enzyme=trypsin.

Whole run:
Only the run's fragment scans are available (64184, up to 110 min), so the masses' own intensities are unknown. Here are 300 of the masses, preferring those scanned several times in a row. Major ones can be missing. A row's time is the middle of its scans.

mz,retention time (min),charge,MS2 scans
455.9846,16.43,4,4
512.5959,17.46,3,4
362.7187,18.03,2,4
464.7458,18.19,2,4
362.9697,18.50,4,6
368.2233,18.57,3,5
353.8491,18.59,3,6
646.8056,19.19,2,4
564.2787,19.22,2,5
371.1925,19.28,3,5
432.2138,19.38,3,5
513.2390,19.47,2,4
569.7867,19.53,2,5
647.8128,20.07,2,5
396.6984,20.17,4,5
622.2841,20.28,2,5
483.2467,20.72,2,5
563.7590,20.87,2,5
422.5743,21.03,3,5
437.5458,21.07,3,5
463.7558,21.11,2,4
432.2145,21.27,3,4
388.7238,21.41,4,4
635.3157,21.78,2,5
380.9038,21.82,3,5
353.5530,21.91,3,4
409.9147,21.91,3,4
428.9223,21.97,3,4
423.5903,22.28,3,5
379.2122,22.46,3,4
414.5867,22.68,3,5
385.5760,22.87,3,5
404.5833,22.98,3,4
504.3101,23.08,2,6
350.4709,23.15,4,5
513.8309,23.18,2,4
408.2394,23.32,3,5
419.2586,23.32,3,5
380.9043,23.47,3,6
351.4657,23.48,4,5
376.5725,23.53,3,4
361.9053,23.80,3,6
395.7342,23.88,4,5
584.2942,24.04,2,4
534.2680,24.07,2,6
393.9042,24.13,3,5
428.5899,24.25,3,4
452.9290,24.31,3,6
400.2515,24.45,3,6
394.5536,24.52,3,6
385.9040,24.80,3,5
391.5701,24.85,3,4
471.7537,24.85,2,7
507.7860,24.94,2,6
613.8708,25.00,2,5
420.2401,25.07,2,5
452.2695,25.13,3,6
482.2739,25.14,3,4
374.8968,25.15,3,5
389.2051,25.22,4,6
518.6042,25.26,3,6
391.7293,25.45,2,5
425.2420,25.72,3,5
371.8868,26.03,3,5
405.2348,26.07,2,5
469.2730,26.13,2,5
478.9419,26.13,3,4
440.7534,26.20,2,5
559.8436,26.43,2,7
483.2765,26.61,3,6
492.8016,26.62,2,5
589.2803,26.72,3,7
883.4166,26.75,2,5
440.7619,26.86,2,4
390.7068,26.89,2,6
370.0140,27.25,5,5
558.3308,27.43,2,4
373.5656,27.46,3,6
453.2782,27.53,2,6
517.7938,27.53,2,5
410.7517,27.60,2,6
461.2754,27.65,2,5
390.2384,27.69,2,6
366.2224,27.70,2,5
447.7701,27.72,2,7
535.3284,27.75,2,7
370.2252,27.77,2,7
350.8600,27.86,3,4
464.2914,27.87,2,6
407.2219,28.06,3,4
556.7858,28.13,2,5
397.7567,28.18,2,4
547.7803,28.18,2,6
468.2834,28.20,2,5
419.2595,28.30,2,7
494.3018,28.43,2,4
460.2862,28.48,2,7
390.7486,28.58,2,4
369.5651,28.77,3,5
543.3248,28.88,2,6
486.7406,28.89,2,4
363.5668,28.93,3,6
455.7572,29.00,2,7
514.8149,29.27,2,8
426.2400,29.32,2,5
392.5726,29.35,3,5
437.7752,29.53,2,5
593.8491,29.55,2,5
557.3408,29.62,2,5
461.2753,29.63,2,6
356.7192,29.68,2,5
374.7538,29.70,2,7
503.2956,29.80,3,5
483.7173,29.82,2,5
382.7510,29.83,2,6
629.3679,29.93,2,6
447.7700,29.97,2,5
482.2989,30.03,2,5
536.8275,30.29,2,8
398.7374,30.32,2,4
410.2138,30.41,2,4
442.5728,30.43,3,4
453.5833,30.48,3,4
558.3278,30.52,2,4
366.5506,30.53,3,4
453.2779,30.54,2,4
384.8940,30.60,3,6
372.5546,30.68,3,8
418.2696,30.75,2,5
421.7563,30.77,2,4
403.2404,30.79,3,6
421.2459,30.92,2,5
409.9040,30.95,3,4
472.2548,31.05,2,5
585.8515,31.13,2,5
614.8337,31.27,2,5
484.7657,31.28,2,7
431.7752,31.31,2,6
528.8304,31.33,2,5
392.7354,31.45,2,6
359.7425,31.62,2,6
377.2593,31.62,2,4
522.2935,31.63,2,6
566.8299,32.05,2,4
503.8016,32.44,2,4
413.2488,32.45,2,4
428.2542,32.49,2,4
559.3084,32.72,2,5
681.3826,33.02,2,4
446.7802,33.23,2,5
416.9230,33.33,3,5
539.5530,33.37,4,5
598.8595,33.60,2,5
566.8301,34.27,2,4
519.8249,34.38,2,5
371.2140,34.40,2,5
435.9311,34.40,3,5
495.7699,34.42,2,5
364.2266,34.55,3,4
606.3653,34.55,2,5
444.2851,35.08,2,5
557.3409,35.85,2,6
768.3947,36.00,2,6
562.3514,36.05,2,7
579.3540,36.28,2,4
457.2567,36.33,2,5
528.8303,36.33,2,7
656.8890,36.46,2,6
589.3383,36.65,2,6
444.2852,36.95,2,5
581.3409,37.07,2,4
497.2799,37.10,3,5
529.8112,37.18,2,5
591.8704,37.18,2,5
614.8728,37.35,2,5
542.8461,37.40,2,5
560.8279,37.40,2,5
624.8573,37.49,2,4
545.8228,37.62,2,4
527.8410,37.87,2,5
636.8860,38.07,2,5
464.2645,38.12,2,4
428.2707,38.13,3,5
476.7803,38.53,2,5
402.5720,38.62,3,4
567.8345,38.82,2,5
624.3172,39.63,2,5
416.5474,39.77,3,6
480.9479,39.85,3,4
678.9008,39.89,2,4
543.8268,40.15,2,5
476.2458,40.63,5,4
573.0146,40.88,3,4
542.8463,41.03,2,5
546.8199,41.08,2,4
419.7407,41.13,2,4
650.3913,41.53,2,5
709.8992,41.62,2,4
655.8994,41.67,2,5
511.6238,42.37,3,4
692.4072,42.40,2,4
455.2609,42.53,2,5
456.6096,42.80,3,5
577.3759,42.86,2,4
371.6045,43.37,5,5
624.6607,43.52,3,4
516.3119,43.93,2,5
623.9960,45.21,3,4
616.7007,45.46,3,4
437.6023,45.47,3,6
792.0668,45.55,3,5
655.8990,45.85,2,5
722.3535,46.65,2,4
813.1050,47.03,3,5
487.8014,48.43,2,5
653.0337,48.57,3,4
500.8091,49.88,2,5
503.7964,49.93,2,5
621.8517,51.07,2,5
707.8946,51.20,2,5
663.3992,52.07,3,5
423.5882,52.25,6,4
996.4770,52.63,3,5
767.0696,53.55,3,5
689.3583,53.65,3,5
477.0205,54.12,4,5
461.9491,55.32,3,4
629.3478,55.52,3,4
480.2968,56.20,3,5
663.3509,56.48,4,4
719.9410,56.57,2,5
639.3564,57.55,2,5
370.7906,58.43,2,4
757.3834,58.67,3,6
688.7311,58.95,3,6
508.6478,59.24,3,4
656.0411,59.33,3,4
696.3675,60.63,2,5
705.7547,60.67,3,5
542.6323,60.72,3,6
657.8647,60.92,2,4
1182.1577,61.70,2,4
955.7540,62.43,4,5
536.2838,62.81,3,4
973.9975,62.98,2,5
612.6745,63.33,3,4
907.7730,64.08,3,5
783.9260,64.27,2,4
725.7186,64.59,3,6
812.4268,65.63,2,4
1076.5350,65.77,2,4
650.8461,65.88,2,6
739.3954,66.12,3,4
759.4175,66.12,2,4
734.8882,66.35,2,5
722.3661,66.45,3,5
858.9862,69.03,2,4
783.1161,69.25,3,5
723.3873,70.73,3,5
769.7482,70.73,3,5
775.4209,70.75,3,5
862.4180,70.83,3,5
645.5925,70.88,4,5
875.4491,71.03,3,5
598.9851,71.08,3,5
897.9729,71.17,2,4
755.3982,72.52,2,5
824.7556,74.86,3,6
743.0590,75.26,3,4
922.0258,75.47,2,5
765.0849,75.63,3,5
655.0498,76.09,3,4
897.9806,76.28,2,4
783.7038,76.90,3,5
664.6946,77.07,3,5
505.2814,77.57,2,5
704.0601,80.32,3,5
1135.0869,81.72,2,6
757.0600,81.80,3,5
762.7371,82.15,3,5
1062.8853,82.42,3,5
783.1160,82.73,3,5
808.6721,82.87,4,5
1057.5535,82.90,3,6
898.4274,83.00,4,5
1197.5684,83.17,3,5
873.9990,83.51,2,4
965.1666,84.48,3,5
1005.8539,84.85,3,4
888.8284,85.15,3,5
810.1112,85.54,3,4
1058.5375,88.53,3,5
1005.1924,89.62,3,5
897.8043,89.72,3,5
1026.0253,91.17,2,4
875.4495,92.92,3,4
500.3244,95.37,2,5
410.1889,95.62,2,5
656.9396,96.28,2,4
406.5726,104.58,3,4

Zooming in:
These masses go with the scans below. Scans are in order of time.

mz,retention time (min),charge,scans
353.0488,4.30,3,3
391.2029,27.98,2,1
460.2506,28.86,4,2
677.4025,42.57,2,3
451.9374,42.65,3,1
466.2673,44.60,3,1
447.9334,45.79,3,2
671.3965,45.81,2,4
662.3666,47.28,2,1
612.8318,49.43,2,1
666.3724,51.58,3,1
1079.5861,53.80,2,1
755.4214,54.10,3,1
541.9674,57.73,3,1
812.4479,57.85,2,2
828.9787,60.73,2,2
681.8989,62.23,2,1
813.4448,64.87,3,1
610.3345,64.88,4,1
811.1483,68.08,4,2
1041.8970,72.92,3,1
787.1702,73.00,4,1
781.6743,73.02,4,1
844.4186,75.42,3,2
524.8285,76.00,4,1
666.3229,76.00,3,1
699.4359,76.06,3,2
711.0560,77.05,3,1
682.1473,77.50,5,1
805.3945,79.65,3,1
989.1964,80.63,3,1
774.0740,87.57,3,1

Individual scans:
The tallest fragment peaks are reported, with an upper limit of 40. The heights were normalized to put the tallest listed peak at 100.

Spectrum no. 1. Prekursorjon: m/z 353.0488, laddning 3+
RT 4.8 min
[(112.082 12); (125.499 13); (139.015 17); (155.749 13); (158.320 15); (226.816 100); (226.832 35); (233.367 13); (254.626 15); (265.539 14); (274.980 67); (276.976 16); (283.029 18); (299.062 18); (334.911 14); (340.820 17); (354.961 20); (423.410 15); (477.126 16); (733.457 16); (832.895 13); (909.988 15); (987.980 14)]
ID: no confident match

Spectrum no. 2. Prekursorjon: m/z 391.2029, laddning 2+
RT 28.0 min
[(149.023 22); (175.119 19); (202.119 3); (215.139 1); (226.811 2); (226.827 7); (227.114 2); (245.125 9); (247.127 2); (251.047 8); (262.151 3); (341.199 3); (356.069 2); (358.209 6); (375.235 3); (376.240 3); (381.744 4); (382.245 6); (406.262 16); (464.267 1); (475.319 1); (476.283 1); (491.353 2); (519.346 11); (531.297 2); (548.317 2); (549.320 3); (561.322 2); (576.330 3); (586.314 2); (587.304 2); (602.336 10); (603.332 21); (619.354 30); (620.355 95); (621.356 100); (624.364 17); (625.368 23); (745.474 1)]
ID: no confident match

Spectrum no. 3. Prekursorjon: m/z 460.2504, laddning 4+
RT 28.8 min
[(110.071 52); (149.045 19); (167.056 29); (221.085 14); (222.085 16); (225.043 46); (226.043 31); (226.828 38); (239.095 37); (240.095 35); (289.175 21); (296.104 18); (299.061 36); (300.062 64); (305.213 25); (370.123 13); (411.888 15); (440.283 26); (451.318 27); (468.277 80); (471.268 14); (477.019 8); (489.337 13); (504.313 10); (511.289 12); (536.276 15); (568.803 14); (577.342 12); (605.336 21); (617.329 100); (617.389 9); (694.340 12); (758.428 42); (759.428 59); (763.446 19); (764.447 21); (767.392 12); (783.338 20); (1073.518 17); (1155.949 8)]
ID: [TMTpro]-YHPDRNQGDK[TMTpro] (0.99)
Annotated peaks: imm. H at 110.071, cleaved tag at 305.213, y8+++ at 411.888, a1+ at 440.283, y1+ at 451.318, b1+ at 468.277, y6++ at 511.289, y7++ at 568.803, a2+ at 577.342, b2+ at 605.336, y8++ at 617.329, b9++ at 694.340

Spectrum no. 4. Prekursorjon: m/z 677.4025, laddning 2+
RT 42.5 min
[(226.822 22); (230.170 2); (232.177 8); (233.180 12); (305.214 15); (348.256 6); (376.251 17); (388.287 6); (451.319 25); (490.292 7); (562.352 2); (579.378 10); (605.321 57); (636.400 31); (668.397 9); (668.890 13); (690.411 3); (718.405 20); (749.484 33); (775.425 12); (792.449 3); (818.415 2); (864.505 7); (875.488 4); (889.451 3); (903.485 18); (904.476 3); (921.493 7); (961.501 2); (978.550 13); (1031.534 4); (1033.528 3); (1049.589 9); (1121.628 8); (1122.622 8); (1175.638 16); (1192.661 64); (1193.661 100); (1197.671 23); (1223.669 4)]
ID: [TMTpro]-ANDLGQK[TMTpro] (0.99)
Annotated peaks: cleaved tag at 305.214, a1+ at 348.256, b1+ at 376.251, y1+ at 451.319, b2+ at 490.292, y2-NH3+ at 562.352, y2+ at 579.378, b3+ at 605.321, y3+ at 636.400, precursor-H2O++ at 668.397, precursor-NH3++ at 668.890, a4+ at 690.411, b4+ at 718.405, y4+ at 749.484, b5+ at 775.425, y5+ at 864.505, a6+ at 875.488, b6+ at 903.485, y6+ at 978.550

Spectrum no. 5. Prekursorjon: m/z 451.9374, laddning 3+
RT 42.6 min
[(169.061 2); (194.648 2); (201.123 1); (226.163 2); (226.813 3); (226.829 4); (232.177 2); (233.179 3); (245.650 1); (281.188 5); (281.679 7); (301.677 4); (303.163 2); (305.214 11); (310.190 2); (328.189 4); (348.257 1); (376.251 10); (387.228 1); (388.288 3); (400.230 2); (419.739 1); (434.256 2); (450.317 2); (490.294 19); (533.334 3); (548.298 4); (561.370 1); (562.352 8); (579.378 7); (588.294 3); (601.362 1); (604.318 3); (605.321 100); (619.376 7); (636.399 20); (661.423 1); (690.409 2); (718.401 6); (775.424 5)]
The same neutral mass as scan 4, at another charge and at about the same time. Shared peaks include scan 4's b1+, b2+, b3+, b4+, b5+, y2+ and y3+.
ID: [TMTpro]-ANDLGQK[TMTpro] (0.99)
Annotated peaks: y1++ at 226.163, y2-NH3++ at 281.679, cleaved tag at 305.214, y3-NH3++ at 310.190, a1+ at 348.257, b1+ at 376.251, b2+ at 490.294, y2-H2O+ at 561.370, y2-NH3+ at 562.352, y2+ at 579.378, b3-NH3+ at 588.294, b3+ at 605.321, y3-NH3+ at 619.376, y3+ at 636.399, a4+ at 690.409, b4+ at 718.401, b5+ at 775.424

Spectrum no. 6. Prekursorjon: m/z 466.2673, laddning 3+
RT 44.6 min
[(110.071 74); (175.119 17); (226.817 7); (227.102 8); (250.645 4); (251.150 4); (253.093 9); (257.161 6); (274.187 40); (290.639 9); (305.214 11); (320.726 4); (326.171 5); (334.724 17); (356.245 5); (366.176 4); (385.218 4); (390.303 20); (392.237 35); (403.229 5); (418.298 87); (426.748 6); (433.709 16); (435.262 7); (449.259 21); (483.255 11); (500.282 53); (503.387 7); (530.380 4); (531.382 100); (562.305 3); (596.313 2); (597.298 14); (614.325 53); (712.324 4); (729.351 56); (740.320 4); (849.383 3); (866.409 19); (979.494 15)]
ID: [TMTpro]-ILHDNPEVR (0.99)
Annotated peaks: imm. H at 110.071, y1+ at 175.119, internal PE at 227.102, y4++ at 250.645, internal LH at 251.150, internal HD at 253.093, y2-NH3+ at 257.161, y2+ at 274.187, cleaved tag at 305.214, internal PEV at 326.171, b3++ at 334.724, internal LHD at 366.176, y3-H2O+ at 385.218, a1+ at 390.303, b4++ at 392.237, y3+ at 403.229, b1+ at 418.298, y7++ at 433.709, b5++ at 449.259, y4-NH3+ at 483.255, y4+ at 500.282, a2+ at 503.387, b2+ at 531.382, b7++ at 562.305, y5-H2O+ at 596.313, y5-NH3+ at 597.298, y5+ at 614.325, y6-NH3+ at 712.324, y6+ at 729.351, y7-NH3+ at 849.383, y7+ at 866.409, y8+ at 979.494

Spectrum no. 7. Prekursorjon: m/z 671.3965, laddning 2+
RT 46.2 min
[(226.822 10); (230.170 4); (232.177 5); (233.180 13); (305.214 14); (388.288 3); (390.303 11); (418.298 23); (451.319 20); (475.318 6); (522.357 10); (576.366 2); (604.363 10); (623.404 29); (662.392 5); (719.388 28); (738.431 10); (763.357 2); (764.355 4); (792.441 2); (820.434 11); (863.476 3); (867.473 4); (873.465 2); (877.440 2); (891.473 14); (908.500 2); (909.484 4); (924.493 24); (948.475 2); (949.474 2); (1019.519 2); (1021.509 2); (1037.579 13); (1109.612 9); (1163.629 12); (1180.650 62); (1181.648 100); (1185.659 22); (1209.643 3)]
ID: [TMTpro]-LGEDTAK[TMTpro] (0.99)
Annotated peaks: cleaved tag at 305.214, a1+ at 390.303, b1+ at 418.298, y1+ at 451.319, b2+ at 475.318, y2+ at 522.357, a3+ at 576.366, b3+ at 604.363, y3+ at 623.404, precursor-H2O++ at 662.392, b4+ at 719.388, y4+ at 738.431, a5+ at 792.441, b5+ at 820.434, a6+ at 863.476, y5+ at 867.473, b6-H2O+ at 873.465, b6+ at 891.473, y6+ at 924.493

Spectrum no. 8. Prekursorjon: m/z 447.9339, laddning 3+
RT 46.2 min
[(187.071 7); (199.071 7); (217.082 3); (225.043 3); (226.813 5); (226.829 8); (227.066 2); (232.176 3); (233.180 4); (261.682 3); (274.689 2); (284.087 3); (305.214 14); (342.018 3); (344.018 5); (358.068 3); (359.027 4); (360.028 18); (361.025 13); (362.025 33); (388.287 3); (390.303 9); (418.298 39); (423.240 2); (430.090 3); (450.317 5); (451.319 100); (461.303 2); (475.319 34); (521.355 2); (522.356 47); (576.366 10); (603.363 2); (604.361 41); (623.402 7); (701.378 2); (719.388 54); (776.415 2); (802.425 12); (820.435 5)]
The same neutral mass as scan 7, at another charge and at about the same time. Recurring here: that scan's b1+, b2+, b3+, b4+, b5+, y1+, y2+ and y3+.
ID: [TMTpro]-LGEDTAK[TMTpro] (0.98)
Annotated peaks: internal GE at 187.071, internal DT-H2O at 199.071, internal DT at 217.082, y2++ at 261.682, cleaved tag at 305.214, a1+ at 390.303, b1+ at 418.298, y1+ at 451.319, b2+ at 475.319, y2+ at 522.356, a3+ at 576.366, b3+ at 604.361, y3+ at 623.402, b4-H2O+ at 701.378, b4+ at 719.388, b5-H2O+ at 802.425, b5+ at 820.435

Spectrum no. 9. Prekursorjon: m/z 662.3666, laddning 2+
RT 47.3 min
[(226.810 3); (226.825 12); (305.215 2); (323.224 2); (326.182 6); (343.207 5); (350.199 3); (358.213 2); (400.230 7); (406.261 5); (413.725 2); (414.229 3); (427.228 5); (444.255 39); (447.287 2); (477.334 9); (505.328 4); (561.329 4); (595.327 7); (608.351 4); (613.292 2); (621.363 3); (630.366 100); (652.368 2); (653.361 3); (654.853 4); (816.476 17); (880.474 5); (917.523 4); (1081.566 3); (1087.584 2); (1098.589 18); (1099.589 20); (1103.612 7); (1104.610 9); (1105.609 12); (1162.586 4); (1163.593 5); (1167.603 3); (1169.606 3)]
ID: [TMTpro]-TVM[Oxidation]LDTPAR (0.99)
Annotated peaks: cleaved tag at 305.215, y3-NH3+ at 326.182, y3+ at 343.207, b1+ at 406.261, y4-NH3+ at 427.228, y4+ at 444.255, a2+ at 477.334, b2+ at 505.328, precursor-CH4SO++ at 630.366, b3+ at 652.368, precursor-H2O++ at 653.361, b5-CH4SO+ at 816.476, b5+ at 880.474, b6-CH4SO+ at 917.523

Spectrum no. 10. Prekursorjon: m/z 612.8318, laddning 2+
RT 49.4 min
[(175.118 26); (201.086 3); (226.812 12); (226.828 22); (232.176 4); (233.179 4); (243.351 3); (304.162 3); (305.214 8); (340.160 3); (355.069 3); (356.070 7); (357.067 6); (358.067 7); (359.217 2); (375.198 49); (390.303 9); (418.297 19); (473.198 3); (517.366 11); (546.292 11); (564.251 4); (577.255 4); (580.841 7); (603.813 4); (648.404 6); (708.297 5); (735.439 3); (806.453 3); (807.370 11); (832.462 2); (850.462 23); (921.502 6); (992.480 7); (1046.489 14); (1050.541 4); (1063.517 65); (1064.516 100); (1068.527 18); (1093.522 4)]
ID: [TMTpro]-IVMSDAER (0.99)
Annotated peaks: y1+ at 175.118, y2+ at 304.162, cleaved tag at 305.214, y3+ at 375.198, a1+ at 390.303, b1+ at 418.297, y4-NH3+ at 473.198, b2+ at 517.366, y5+ at 577.255, b3+ at 648.404, y6+ at 708.297, b4+ at 735.439, y7+ at 807.370, b5-H2O+ at 832.462, b5+ at 850.462, b6+ at 921.502, b7+ at 1050.541

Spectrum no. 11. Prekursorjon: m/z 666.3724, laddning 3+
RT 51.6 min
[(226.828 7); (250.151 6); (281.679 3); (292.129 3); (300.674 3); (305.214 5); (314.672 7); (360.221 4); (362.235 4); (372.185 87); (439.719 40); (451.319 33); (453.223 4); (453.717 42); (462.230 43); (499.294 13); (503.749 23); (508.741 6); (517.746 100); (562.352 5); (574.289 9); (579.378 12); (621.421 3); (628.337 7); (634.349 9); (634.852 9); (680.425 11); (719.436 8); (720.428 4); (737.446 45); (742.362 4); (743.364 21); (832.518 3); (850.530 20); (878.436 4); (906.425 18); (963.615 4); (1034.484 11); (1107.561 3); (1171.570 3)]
ID: [TMTpro]-GHEDYQIIGTQK[TMTpro] (0.99)
Annotated peaks: b2++ at 250.151, y2-NH3++ at 281.679, internal YQ at 292.129, cleaved tag at 305.214, b3++ at 314.672, y4-H2O++ at 360.221, b1+ at 362.235, b4++ at 372.185, y1+ at 451.319, b5++ at 453.717, b2+ at 499.294, b6-H2O++ at 508.741, b6++ at 517.746, y2-NH3+ at 562.352, b7++ at 574.289, y2+ at 579.378, b3+ at 628.337, y3+ at 680.425, y4-H2O+ at 719.436, y4+ at 737.446, b4+ at 743.364, y5-H2O+ at 832.518, y5+ at 850.530, a5+ at 878.436, b5+ at 906.425, y6+ at 963.615, b6+ at 1034.484

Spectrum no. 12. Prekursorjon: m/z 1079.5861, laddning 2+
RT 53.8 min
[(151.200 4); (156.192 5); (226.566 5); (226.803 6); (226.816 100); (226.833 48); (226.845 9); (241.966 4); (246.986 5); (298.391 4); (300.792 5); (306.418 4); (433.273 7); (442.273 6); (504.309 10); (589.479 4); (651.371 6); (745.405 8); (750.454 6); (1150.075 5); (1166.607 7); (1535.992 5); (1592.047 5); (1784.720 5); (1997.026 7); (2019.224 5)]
ID: [TMTpro]-QAFVEGTEPTAASNK[TMTpro] (0.90)
Annotated peaks: b1+ at 433.273, b2+ at 504.309, b3+ at 651.371, y12-H2O++ at 745.405, b4+ at 750.454, b8+ at 1166.607

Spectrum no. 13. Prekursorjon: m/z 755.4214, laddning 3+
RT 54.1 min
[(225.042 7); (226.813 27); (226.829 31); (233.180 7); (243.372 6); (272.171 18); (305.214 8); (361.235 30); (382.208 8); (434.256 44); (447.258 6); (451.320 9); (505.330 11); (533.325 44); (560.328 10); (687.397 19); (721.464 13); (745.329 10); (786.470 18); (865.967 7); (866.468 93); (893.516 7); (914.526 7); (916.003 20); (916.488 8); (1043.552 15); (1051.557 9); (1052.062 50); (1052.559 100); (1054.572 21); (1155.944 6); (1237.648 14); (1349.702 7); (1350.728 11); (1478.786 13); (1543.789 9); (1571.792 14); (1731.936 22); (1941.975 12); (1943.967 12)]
ID: [TMTpro]-EVPGVQLTNEGDNRK[TMTpro] (0.99)
Annotated peaks: cleaved tag at 305.214, y3++ at 361.235, internal PGVQ at 382.208, b1+ at 434.256, y5++ at 447.258, y1+ at 451.320, a2+ at 505.330, b2+ at 533.325, b4+ at 687.397, y3+ at 721.464, b5+ at 786.470, y13++ at 866.468, y5+ at 893.516, b6+ at 914.526, y14++ at 916.003, y8+ at 1237.648, y9+ at 1350.728, y10+ at 1478.786, b12+ at 1543.789, y13+ at 1731.936

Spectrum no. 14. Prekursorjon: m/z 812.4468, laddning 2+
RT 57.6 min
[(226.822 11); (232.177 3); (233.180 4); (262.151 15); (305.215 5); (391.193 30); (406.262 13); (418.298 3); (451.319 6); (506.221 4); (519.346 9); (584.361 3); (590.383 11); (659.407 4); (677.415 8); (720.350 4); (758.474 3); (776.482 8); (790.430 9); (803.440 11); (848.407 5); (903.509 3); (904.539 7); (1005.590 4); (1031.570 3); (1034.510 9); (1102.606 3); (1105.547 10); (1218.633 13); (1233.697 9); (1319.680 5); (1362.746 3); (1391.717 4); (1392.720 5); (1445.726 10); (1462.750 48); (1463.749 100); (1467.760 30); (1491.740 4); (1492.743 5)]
ID: [TMTpro]-TLASVQTLDESR (0.99)
Annotated peaks: y2+ at 262.151, cleaved tag at 305.215, y3+ at 391.193, b1+ at 406.262, y4+ at 506.221, b2+ at 519.346, b3+ at 590.383, b4-H2O+ at 659.407, b4+ at 677.415, y6+ at 720.350, b5-H2O+ at 758.474, b5+ at 776.482, precursor-H2O++ at 803.440, y7+ at 848.407, b6+ at 904.539, b7+ at 1005.590, y9+ at 1034.510, y10+ at 1105.547, y11+ at 1218.633, b9+ at 1233.697, b10+ at 1362.746
Further peaks fit a co-eluting peptide: [TMTpro]-INEEIQAAK[TMTpro] [z=2] - y1+ at 451.319, b4+ at 790.430, b5+ at 903.509, b6+ at 1031.570, b7+ at 1102.606

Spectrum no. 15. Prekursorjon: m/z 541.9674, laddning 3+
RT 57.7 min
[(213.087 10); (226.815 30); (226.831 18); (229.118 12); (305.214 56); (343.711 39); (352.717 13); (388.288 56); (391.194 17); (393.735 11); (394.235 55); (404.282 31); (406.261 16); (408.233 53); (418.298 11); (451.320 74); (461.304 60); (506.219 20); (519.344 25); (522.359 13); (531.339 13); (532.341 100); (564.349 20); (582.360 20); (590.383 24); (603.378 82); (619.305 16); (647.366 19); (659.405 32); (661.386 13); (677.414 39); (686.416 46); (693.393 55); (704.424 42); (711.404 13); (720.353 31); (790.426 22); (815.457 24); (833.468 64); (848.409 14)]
Same neutral mass as scan 14, at another charge and at about the same time. The peaks in common include scan 14's b1+, b2+, b3+, b4+, y3+, y4+, y6+ and y7+.
ID: [TMTpro]-TLASVQTLDESR (0.99)
Annotated peaks: cleaved tag at 305.214, y3+ at 391.194, b1+ at 406.261, y4+ at 506.219, b2+ at 519.344, b3+ at 590.383, y5+ at 619.305, b4-H2O+ at 659.405, b4+ at 677.414, y6+ at 720.353, y7+ at 848.409

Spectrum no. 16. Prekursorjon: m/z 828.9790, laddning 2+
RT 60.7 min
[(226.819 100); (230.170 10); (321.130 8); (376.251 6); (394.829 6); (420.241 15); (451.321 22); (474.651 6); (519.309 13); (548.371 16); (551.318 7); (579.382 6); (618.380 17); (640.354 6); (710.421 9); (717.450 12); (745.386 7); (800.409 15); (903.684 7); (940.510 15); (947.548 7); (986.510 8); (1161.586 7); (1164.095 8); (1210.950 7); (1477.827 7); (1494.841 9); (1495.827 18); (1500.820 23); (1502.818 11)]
ID: [TMTpro]-DVVVTEMQK[TMTpro] (0.99)
Annotated peaks: b1+ at 420.241, y1+ at 451.321, b2+ at 519.309, y2+ at 579.382, b3+ at 618.380, y3+ at 710.421, b4+ at 717.450, y5+ at 940.510, b6+ at 947.548

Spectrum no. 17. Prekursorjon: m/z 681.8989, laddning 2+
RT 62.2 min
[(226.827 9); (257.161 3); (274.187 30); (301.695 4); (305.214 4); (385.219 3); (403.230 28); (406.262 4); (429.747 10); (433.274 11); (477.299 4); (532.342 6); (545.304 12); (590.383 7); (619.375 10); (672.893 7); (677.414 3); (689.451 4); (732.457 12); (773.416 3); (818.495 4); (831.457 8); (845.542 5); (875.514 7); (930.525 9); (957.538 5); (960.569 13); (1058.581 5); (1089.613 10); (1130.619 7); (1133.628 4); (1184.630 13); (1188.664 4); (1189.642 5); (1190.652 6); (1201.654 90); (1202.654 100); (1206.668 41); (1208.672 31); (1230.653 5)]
ID: [TMTpro]-QVSIIDEVR (0.99)
Annotated peaks: y2-NH3+ at 257.161, y2+ at 274.187, cleaved tag at 305.214, y3-H2O+ at 385.219, y3+ at 403.230, b1+ at 433.274, b2+ at 532.342, b3+ at 619.375, precursor-H2O++ at 672.893, b4+ at 732.457, y7+ at 831.457, b5+ at 845.542, y8+ at 930.525, b6+ at 960.569, b7+ at 1089.613

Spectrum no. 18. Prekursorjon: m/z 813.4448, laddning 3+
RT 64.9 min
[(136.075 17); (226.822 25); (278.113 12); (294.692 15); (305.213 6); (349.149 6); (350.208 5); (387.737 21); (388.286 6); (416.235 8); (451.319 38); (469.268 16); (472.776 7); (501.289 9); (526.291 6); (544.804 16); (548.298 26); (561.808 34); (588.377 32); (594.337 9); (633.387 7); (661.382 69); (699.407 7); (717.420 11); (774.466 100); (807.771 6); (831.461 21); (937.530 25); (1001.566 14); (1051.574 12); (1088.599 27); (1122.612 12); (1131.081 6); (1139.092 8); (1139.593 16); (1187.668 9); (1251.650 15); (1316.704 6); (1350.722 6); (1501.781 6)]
ID: [TMTpro]-GGEIIYNAEVSGLNEHK[TMTpro] (0.99)
Annotated peaks: imm. Y at 136.075, internal YN at 278.113, y2++ at 294.692, cleaved tag at 305.213, internal YNA at 349.149, y3-H2O++ at 350.208, y4++ at 416.235, y1+ at 451.319, y5++ at 472.776, y6++ at 501.289, y7++ at 544.804, b3+ at 548.298, y2+ at 588.377, y8++ at 594.337, a4+ at 633.387, b4+ at 661.382, y3-H2O+ at 699.407, y3+ at 717.420, b5+ at 774.466, precursor-NH3+++ at 807.771, y4+ at 831.461, b6+ at 937.530, y6+ at 1001.566, b7+ at 1051.574, y7+ at 1088.599, b8+ at 1122.612, y8+ at 1187.668, b9+ at 1251.650, y9+ at 1316.704, b10+ at 1350.722, y11+ at 1501.781

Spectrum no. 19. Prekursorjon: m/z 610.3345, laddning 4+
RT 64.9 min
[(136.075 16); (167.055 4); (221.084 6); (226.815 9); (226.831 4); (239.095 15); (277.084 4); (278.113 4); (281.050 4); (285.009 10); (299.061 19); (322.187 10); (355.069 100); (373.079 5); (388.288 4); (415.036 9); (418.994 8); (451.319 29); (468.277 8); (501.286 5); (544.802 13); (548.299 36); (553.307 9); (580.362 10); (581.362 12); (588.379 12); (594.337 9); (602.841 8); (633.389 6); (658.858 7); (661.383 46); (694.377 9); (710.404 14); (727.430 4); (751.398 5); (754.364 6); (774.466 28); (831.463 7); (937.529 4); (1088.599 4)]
The same neutral mass as scan 18, in a different charge state and at about the same time. Shared peaks include that scan's b6+, y1+, y2+, y4+, y6++, y7+, y7++ and y8++.
ID: [TMTpro]-GGEIIYNAEVSGLNEHK[TMTpro] (0.99)
Annotated peaks: imm. Y at 136.075, internal YN at 278.113, y1+ at 451.319, y6++ at 501.286, y7++ at 544.802, b3+ at 548.299, y2+ at 588.379, y8++ at 594.337, a4+ at 633.389, y9++ at 658.858, b4+ at 661.383, y10++ at 694.377, y11++ at 751.398, b5+ at 774.466, y4+ at 831.463, b6+ at 937.529, y7+ at 1088.599

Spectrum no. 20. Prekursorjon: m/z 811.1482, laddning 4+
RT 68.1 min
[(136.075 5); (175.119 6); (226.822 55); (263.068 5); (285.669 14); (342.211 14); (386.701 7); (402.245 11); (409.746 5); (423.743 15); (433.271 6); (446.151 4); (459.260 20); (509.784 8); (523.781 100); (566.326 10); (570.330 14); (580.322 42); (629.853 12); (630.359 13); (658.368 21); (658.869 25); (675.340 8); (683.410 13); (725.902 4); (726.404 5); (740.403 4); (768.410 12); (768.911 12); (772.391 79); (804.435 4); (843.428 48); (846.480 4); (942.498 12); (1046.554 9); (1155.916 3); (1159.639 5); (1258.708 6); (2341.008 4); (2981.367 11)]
ID: [TMTpro]-GAHIYAEIVGYGATSDGADM[Oxidation]VAPSGEGAVR (0.99)
Annotated peaks: imm. Y at 136.075, y1+ at 175.119, internal DM[Oxidation] at 263.068, b3++ at 285.669, b4++ at 342.211, y8++ at 386.701, y4+ at 402.245, b5++ at 423.743, b2+ at 433.271, b6++ at 459.260, b7++ at 523.781, b3+ at 570.330, b8++ at 580.322, b9++ at 629.853, b9++ 13C at 630.359, b10++ at 658.368, b10++ 13C at 658.869, y7+ at 675.340, b4+ at 683.410, b12++ at 768.410, b12++ 13C at 768.911, y8+ at 772.391, y9+ at 843.428, b5+ at 846.480, y10+ at 942.498, b7+ at 1046.554, b8+ at 1159.639, b9+ at 1258.708

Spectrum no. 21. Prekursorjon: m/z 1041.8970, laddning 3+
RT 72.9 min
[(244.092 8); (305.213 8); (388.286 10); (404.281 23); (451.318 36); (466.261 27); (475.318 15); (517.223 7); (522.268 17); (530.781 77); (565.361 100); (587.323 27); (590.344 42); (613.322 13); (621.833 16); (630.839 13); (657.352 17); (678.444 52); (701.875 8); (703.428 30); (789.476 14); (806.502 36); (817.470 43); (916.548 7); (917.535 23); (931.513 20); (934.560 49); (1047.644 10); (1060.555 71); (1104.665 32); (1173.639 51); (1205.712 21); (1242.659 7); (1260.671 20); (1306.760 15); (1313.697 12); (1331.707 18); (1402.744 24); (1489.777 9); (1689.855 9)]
ID: [TMTpro]-VADLNNEISAASAEQTTGIQQINK[TMTpro] (0.99)
Annotated peaks: internal NE at 244.092, cleaved tag at 305.213, b1+ at 404.281, y1+ at 451.318, b2+ at 475.318, y2+ at 565.361, b3+ at 590.344, y3+ at 678.444, b4+ at 703.428, y4-NH3+ at 789.476, y4+ at 806.502, b5+ at 817.470, y5-NH3+ at 917.535, b6+ at 931.513, y5+ at 934.560, y6+ at 1047.644, b7+ at 1060.555, y7+ at 1104.665, b8+ at 1173.639, y8+ at 1205.712, b9-H2O+ at 1242.659, b9+ at 1260.671, y9+ at 1306.760, b10-H2O+ at 1313.697, b10+ at 1331.707, b11+ at 1402.744, b12+ at 1489.777, b14+ at 1689.855

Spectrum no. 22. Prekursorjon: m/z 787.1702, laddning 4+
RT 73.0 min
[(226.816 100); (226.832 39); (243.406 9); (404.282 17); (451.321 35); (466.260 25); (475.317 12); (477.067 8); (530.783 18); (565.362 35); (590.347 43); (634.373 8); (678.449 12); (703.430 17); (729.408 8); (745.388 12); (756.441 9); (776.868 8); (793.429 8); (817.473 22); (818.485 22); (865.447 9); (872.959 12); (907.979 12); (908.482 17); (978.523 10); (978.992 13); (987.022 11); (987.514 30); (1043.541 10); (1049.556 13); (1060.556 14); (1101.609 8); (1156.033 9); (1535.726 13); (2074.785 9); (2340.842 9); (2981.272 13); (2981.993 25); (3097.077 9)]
Against scan 21, the neutral mass is about 21.98 Da heavier. The peaks in common include that scan's b2+, b3+, b4+, b5+, b7+, y1+, y2+ and y3+.
ID: [TMTpro]-VADLNNEISAASAEQTTGIQQINK[TMTpro] plus a sodium ion in place of a proton (+21.982 Da), site not determined (0.90)
Annotated peaks: b1+ at 404.282, y1+ at 451.321, b2+ at 475.317, y2+ at 565.362, b3+ at 590.347, y3+ at 678.449, b4+ at 703.430, y11++ at 793.429, b5+ at 817.473, y14++ at 907.979, y14++ 13C at 908.482, y16++ at 987.022, b7+ at 1060.556

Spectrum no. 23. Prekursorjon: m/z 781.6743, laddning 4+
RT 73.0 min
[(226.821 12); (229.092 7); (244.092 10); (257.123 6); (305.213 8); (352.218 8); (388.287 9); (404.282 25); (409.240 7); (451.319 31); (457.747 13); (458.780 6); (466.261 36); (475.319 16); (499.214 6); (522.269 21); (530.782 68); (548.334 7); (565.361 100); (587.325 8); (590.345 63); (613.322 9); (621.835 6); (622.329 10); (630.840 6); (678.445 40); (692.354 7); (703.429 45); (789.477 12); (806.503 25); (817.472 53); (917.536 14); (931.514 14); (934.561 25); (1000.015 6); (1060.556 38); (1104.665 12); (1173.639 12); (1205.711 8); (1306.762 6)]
The same neutral mass as scan 21, in a different charge state and at about the same time. Shared peaks include scan 21's y1+, y2+, y3+, y4+, y5+, y7+, y8+ and y9+.
ID: [TMTpro]-VADLNNEISAASAEQTTGIQQINK[TMTpro] (0.99)
Annotated peaks: internal NN at 229.092, internal NE at 244.092, internal QQ at 257.123, cleaved tag at 305.213, b1+ at 404.282, y1+ at 451.319, b2+ at 475.319, y2-NH3+ at 548.334, y2+ at 565.361, b3+ at 590.345, y3+ at 678.445, b4+ at 703.429, y4-NH3+ at 789.477, y4+ at 806.503, b5+ at 817.472, y5-NH3+ at 917.536, b6+ at 931.514, y5+ at 934.561, b7+ at 1060.556, y7+ at 1104.665, b8+ at 1173.639, y8+ at 1205.711, y9+ at 1306.762

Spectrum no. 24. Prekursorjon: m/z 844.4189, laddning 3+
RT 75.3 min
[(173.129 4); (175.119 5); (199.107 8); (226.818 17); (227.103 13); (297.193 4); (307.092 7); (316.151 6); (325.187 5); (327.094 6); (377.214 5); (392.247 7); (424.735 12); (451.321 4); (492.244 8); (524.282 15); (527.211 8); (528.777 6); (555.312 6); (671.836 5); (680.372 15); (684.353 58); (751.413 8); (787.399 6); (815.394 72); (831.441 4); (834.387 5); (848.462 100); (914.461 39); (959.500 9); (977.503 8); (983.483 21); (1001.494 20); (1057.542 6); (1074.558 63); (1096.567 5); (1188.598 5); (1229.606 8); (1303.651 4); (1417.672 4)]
ID: [TMTpro]-SYEMVSLDNNPEPAGVFTTR (0.99)
Annotated peaks: y1+ at 175.119, internal PE-CO at 199.107, internal PE at 227.103, internal SLD at 316.151, internal PAGV at 325.187, y3+ at 377.214, b1+ at 392.247, y8++ at 424.735, y4+ at 524.282, y10-H2O++ at 528.777, b2+ at 555.312, y6+ at 680.372, b3+ at 684.353, y7+ at 751.413, a4+ at 787.399, b4+ at 815.394, y8-NH3+ at 831.441, y8+ at 848.462, b5+ at 914.461, y9-H2O+ at 959.500, y9+ at 977.503, b6-H2O+ at 983.483, b6+ at 1001.494, y10-NH3+ at 1057.542, y10+ at 1074.558, b7-H2O+ at 1096.567, y11+ at 1188.598, b8+ at 1229.606, y13+ at 1417.672

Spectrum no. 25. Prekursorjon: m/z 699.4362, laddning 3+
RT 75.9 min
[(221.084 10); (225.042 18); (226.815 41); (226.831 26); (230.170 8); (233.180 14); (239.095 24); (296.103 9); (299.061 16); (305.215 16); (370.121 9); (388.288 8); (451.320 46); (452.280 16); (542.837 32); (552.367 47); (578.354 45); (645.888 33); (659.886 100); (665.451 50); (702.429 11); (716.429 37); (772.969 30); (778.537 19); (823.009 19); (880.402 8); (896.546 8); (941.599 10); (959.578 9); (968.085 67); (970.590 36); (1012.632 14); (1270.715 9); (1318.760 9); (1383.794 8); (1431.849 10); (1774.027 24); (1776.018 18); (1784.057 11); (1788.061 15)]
ID: [TMTpro]-FK[TMTpro]AEAYILTK[TMTpro] (0.99)
Annotated peaks: cleaved tag at 305.215, y1+ at 451.320, b1+ at 452.280, b4++ at 542.837, y2+ at 552.367, b5++ at 578.354, b6++ at 659.886, y3+ at 665.451, b7++ at 716.429, b8++ at 772.969, y4+ at 778.537, y9++ at 823.009, y5+ at 941.599, y6+ at 1012.632, b6+ at 1318.760, b7+ at 1431.849

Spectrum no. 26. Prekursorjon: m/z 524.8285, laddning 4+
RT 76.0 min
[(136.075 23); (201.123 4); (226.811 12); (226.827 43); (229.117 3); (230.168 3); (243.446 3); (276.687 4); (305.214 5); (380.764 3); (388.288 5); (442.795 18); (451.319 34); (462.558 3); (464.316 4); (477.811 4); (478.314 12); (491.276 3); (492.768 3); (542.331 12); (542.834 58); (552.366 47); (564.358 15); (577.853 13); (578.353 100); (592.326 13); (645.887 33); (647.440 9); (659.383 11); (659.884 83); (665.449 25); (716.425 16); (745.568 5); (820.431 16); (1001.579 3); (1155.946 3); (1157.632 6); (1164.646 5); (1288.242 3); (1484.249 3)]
Same neutral mass as scan 25, in a different charge state and at about the same time. Recurring here: scan 25's b4++, b5++, b6++, b7++, y1+, y2+ and y3+.
ID: [TMTpro]-FK[TMTpro]AEAYILTK[TMTpro] (0.99)
Annotated peaks: imm. Y at 136.075, y2++ at 276.687, cleaved tag at 305.214, y4-H2O++ at 380.764, b2++ at 442.795, y1+ at 451.319, b3++ at 478.314, b4++ at 542.834, y2+ at 552.366, b5++ at 578.353, y3-H2O+ at 647.440, b6++ at 659.884, y3+ at 665.449, b7++ at 716.425

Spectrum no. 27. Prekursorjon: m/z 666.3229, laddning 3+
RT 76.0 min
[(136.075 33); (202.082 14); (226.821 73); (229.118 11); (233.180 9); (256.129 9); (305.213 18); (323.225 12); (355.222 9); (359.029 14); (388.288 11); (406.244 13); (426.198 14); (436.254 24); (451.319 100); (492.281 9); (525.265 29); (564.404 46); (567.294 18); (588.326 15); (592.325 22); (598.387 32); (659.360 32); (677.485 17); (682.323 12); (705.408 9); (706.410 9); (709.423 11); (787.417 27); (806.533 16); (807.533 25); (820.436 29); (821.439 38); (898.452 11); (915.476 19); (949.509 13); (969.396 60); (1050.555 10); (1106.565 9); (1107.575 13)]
ID: [TMTpro]-MMDDGDLQQANWLR (0.99)
Annotated peaks: cleaved tag at 305.213, b1+ at 436.254, b2+ at 567.294, y4+ at 588.326, y5+ at 659.360, b3+ at 682.323, y6+ at 787.417, y7-NH3+ at 898.452, y7+ at 915.476, b6+ at 969.396

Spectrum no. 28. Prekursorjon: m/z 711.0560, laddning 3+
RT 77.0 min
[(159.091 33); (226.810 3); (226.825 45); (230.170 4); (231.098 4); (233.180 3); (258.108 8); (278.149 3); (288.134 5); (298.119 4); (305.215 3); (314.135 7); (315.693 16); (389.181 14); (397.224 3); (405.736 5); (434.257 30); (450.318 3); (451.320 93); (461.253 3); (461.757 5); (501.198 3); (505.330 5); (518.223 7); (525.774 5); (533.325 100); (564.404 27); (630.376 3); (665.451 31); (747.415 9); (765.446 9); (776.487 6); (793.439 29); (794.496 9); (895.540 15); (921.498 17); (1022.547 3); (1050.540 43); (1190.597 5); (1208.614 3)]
ID: [TMTpro]-EVPYQEWTETIK[TMTpro] (0.99)
Annotated peaks: imm. W at 159.091, internal TE at 231.098, internal QE at 258.108, internal WT at 288.134, cleaved tag at 305.215, internal PYQ at 389.181, b1+ at 434.257, y1+ at 451.320, a2+ at 505.330, internal PYQE at 518.223, b2+ at 533.325, y2+ at 564.404, b3+ at 630.376, y3+ at 665.451, a4+ at 765.446, y4-H2O+ at 776.487, b4+ at 793.439, y4+ at 794.496, y5+ at 895.540, b5+ at 921.498, a6+ at 1022.547, b6+ at 1050.540

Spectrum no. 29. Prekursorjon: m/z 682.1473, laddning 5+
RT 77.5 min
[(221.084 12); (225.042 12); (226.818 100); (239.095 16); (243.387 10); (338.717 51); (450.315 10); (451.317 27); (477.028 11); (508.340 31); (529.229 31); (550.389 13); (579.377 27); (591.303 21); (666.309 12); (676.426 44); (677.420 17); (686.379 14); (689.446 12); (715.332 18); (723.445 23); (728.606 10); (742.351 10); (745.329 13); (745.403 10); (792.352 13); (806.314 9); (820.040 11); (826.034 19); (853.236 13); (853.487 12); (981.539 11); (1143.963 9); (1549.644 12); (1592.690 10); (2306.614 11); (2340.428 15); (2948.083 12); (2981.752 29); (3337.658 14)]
ID: no peptide assigned

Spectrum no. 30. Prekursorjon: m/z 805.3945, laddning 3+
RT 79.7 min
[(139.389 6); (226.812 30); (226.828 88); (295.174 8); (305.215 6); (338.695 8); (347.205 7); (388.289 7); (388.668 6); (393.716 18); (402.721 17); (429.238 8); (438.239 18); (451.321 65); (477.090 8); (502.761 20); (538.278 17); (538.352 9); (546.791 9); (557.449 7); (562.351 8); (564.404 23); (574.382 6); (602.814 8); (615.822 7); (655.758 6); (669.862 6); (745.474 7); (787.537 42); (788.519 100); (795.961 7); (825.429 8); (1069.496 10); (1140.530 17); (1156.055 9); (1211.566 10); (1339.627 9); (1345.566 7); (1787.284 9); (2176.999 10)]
ID: [TMTpro]-FHSQAEAQAAEDEFNRIF (0.99)
Annotated peaks: b2++ at 295.174, cleaved tag at 305.215, b3++ at 338.695, b4-H2O++ at 393.716, b4++ at 402.721, b5-H2O++ at 429.238, b5++ at 438.239, b6++ at 502.761, b7++ at 538.278, y6+ at 825.429, y8+ at 1069.496, y9+ at 1140.530, y10+ at 1211.566, y11+ at 1339.627

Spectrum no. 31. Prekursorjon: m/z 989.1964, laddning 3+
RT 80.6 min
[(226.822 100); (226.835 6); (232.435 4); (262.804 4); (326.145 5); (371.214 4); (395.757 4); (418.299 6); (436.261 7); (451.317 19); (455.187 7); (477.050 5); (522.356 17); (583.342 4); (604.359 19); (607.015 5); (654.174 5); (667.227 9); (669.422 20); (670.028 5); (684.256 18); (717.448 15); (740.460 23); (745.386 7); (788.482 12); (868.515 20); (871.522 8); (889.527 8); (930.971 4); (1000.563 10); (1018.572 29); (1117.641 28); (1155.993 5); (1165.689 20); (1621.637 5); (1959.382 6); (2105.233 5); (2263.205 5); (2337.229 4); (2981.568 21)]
ID: [TMTpro]-IADLATEVPNNENDPTVQAFAK[TMTpro] (0.99)
Annotated peaks: internal PNN at 326.145, b1+ at 418.299, y1+ at 451.317, internal PNNE at 455.187, y2+ at 522.356, y8++ at 583.342, b3+ at 604.359, y3+ at 669.422, internal PNNEND at 684.256, b4+ at 717.448, y4+ at 740.460, b5+ at 788.482, y5+ at 868.515, b6-H2O+ at 871.522, b6+ at 889.527, b7-H2O+ at 1000.563, b7+ at 1018.572, b8+ at 1117.641, y8+ at 1165.689

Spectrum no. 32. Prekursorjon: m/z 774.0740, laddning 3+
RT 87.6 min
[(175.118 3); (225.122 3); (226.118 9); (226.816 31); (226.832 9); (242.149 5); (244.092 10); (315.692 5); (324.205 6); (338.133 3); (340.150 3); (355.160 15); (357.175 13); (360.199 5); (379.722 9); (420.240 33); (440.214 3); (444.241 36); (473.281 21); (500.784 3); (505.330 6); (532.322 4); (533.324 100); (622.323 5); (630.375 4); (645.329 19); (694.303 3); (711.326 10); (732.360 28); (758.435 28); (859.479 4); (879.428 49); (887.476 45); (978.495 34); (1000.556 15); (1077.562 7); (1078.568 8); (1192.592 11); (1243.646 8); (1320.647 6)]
ID: [TMTpro]-DIPQELQDVVFSGDLNAR (0.99)
Annotated peaks: y1+ at 175.118, internal PQ at 226.118, internal LQ at 242.149, internal QD at 244.092, internal PQE at 355.160, internal LQD at 357.175, y3+ at 360.199, b1+ at 420.240, y8++ at 440.214, y4+ at 473.281, a2+ at 505.330, b2+ at 533.324, b3+ at 630.375, y6+ at 645.329, internal PQELQD at 711.326, y7+ at 732.360, b4+ at 758.435, a5+ at 859.479, y8+ at 879.428, b5+ at 887.476, y9+ at 978.495, b6+ at 1000.556, y10+ at 1077.562, y10+ 13C at 1078.568, y11+ at 1192.592, b8+ at 1243.646, y12+ at 1320.647

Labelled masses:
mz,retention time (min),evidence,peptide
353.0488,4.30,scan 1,unknown
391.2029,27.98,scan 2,unknown
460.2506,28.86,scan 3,[TMTpro]-YHPDRNQGDK[TMTpro]
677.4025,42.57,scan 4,[TMTpro]-ANDLGQK[TMTpro]
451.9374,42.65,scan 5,[TMTpro]-ANDLGQK[TMTpro]
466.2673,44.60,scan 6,[TMTpro]-ILHDNPEVR
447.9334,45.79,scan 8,[TMTpro]-LGEDTAK[TMTpro]
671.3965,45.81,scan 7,[TMTpro]-LGEDTAK[TMTpro]
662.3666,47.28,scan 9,[TMTpro]-TVM[Oxidation]LDTPAR
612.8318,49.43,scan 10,[TMTpro]-IVMSDAER
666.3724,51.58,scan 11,[TMTpro]-GHEDYQIIGTQK[TMTpro]
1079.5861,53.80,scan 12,[TMTpro]-QAFVEGTEPTAASNK[TMTpro]
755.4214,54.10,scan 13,[TMTpro]-EVPGVQLTNEGDNRK[TMTpro]
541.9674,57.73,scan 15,[TMTpro]-TLASVQTLDESR
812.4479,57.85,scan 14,[TMTpro]-TLASVQTLDESR
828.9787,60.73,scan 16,[TMTpro]-DVVVTEMQK[TMTpro]
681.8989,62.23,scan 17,[TMTpro]-QVSIIDEVR
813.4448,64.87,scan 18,[TMTpro]-GGEIIYNAEVSGLNEHK[TMTpro]
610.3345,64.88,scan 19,[TMTpro]-GGEIIYNAEVSGLNEHK[TMTpro]
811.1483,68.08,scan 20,[TMTpro]-GAHIYAEIVGYGATSDGADM[Oxidation]VAPSGEGAVR
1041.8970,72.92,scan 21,[TMTpro]-VADLNNEISAASAEQTTGIQQINK[TMTpro]
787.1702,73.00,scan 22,[TMTpro]-VADLNNEISAASAEQTTGIQQINK[TMTpro] with a sodium ion in place of a proton (+21.982 Da) (unlocalised)
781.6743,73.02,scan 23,[TMTpro]-VADLNNEISAASAEQTTGIQQINK[TMTpro]
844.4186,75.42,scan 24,[TMTpro]-SYEMVSLDNNPEPAGVFTTR
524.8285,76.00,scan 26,[TMTpro]-FK[TMTpro]AEAYILTK[TMTpro]
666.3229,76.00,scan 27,[TMTpro]-MMDDGDLQQANWLR
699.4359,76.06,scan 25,[TMTpro]-FK[TMTpro]AEAYILTK[TMTpro]
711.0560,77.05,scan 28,[TMTpro]-EVPYQEWTETIK[TMTpro]
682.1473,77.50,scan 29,unknown
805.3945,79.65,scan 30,[TMTpro]-FHSQAEAQAAEDEFNRIF
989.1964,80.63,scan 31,[TMTpro]-IADLATEVPNNENDPTVQAFAK[TMTpro]
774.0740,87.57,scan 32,[TMTpro]-DIPQELQDVVFSGDLNAR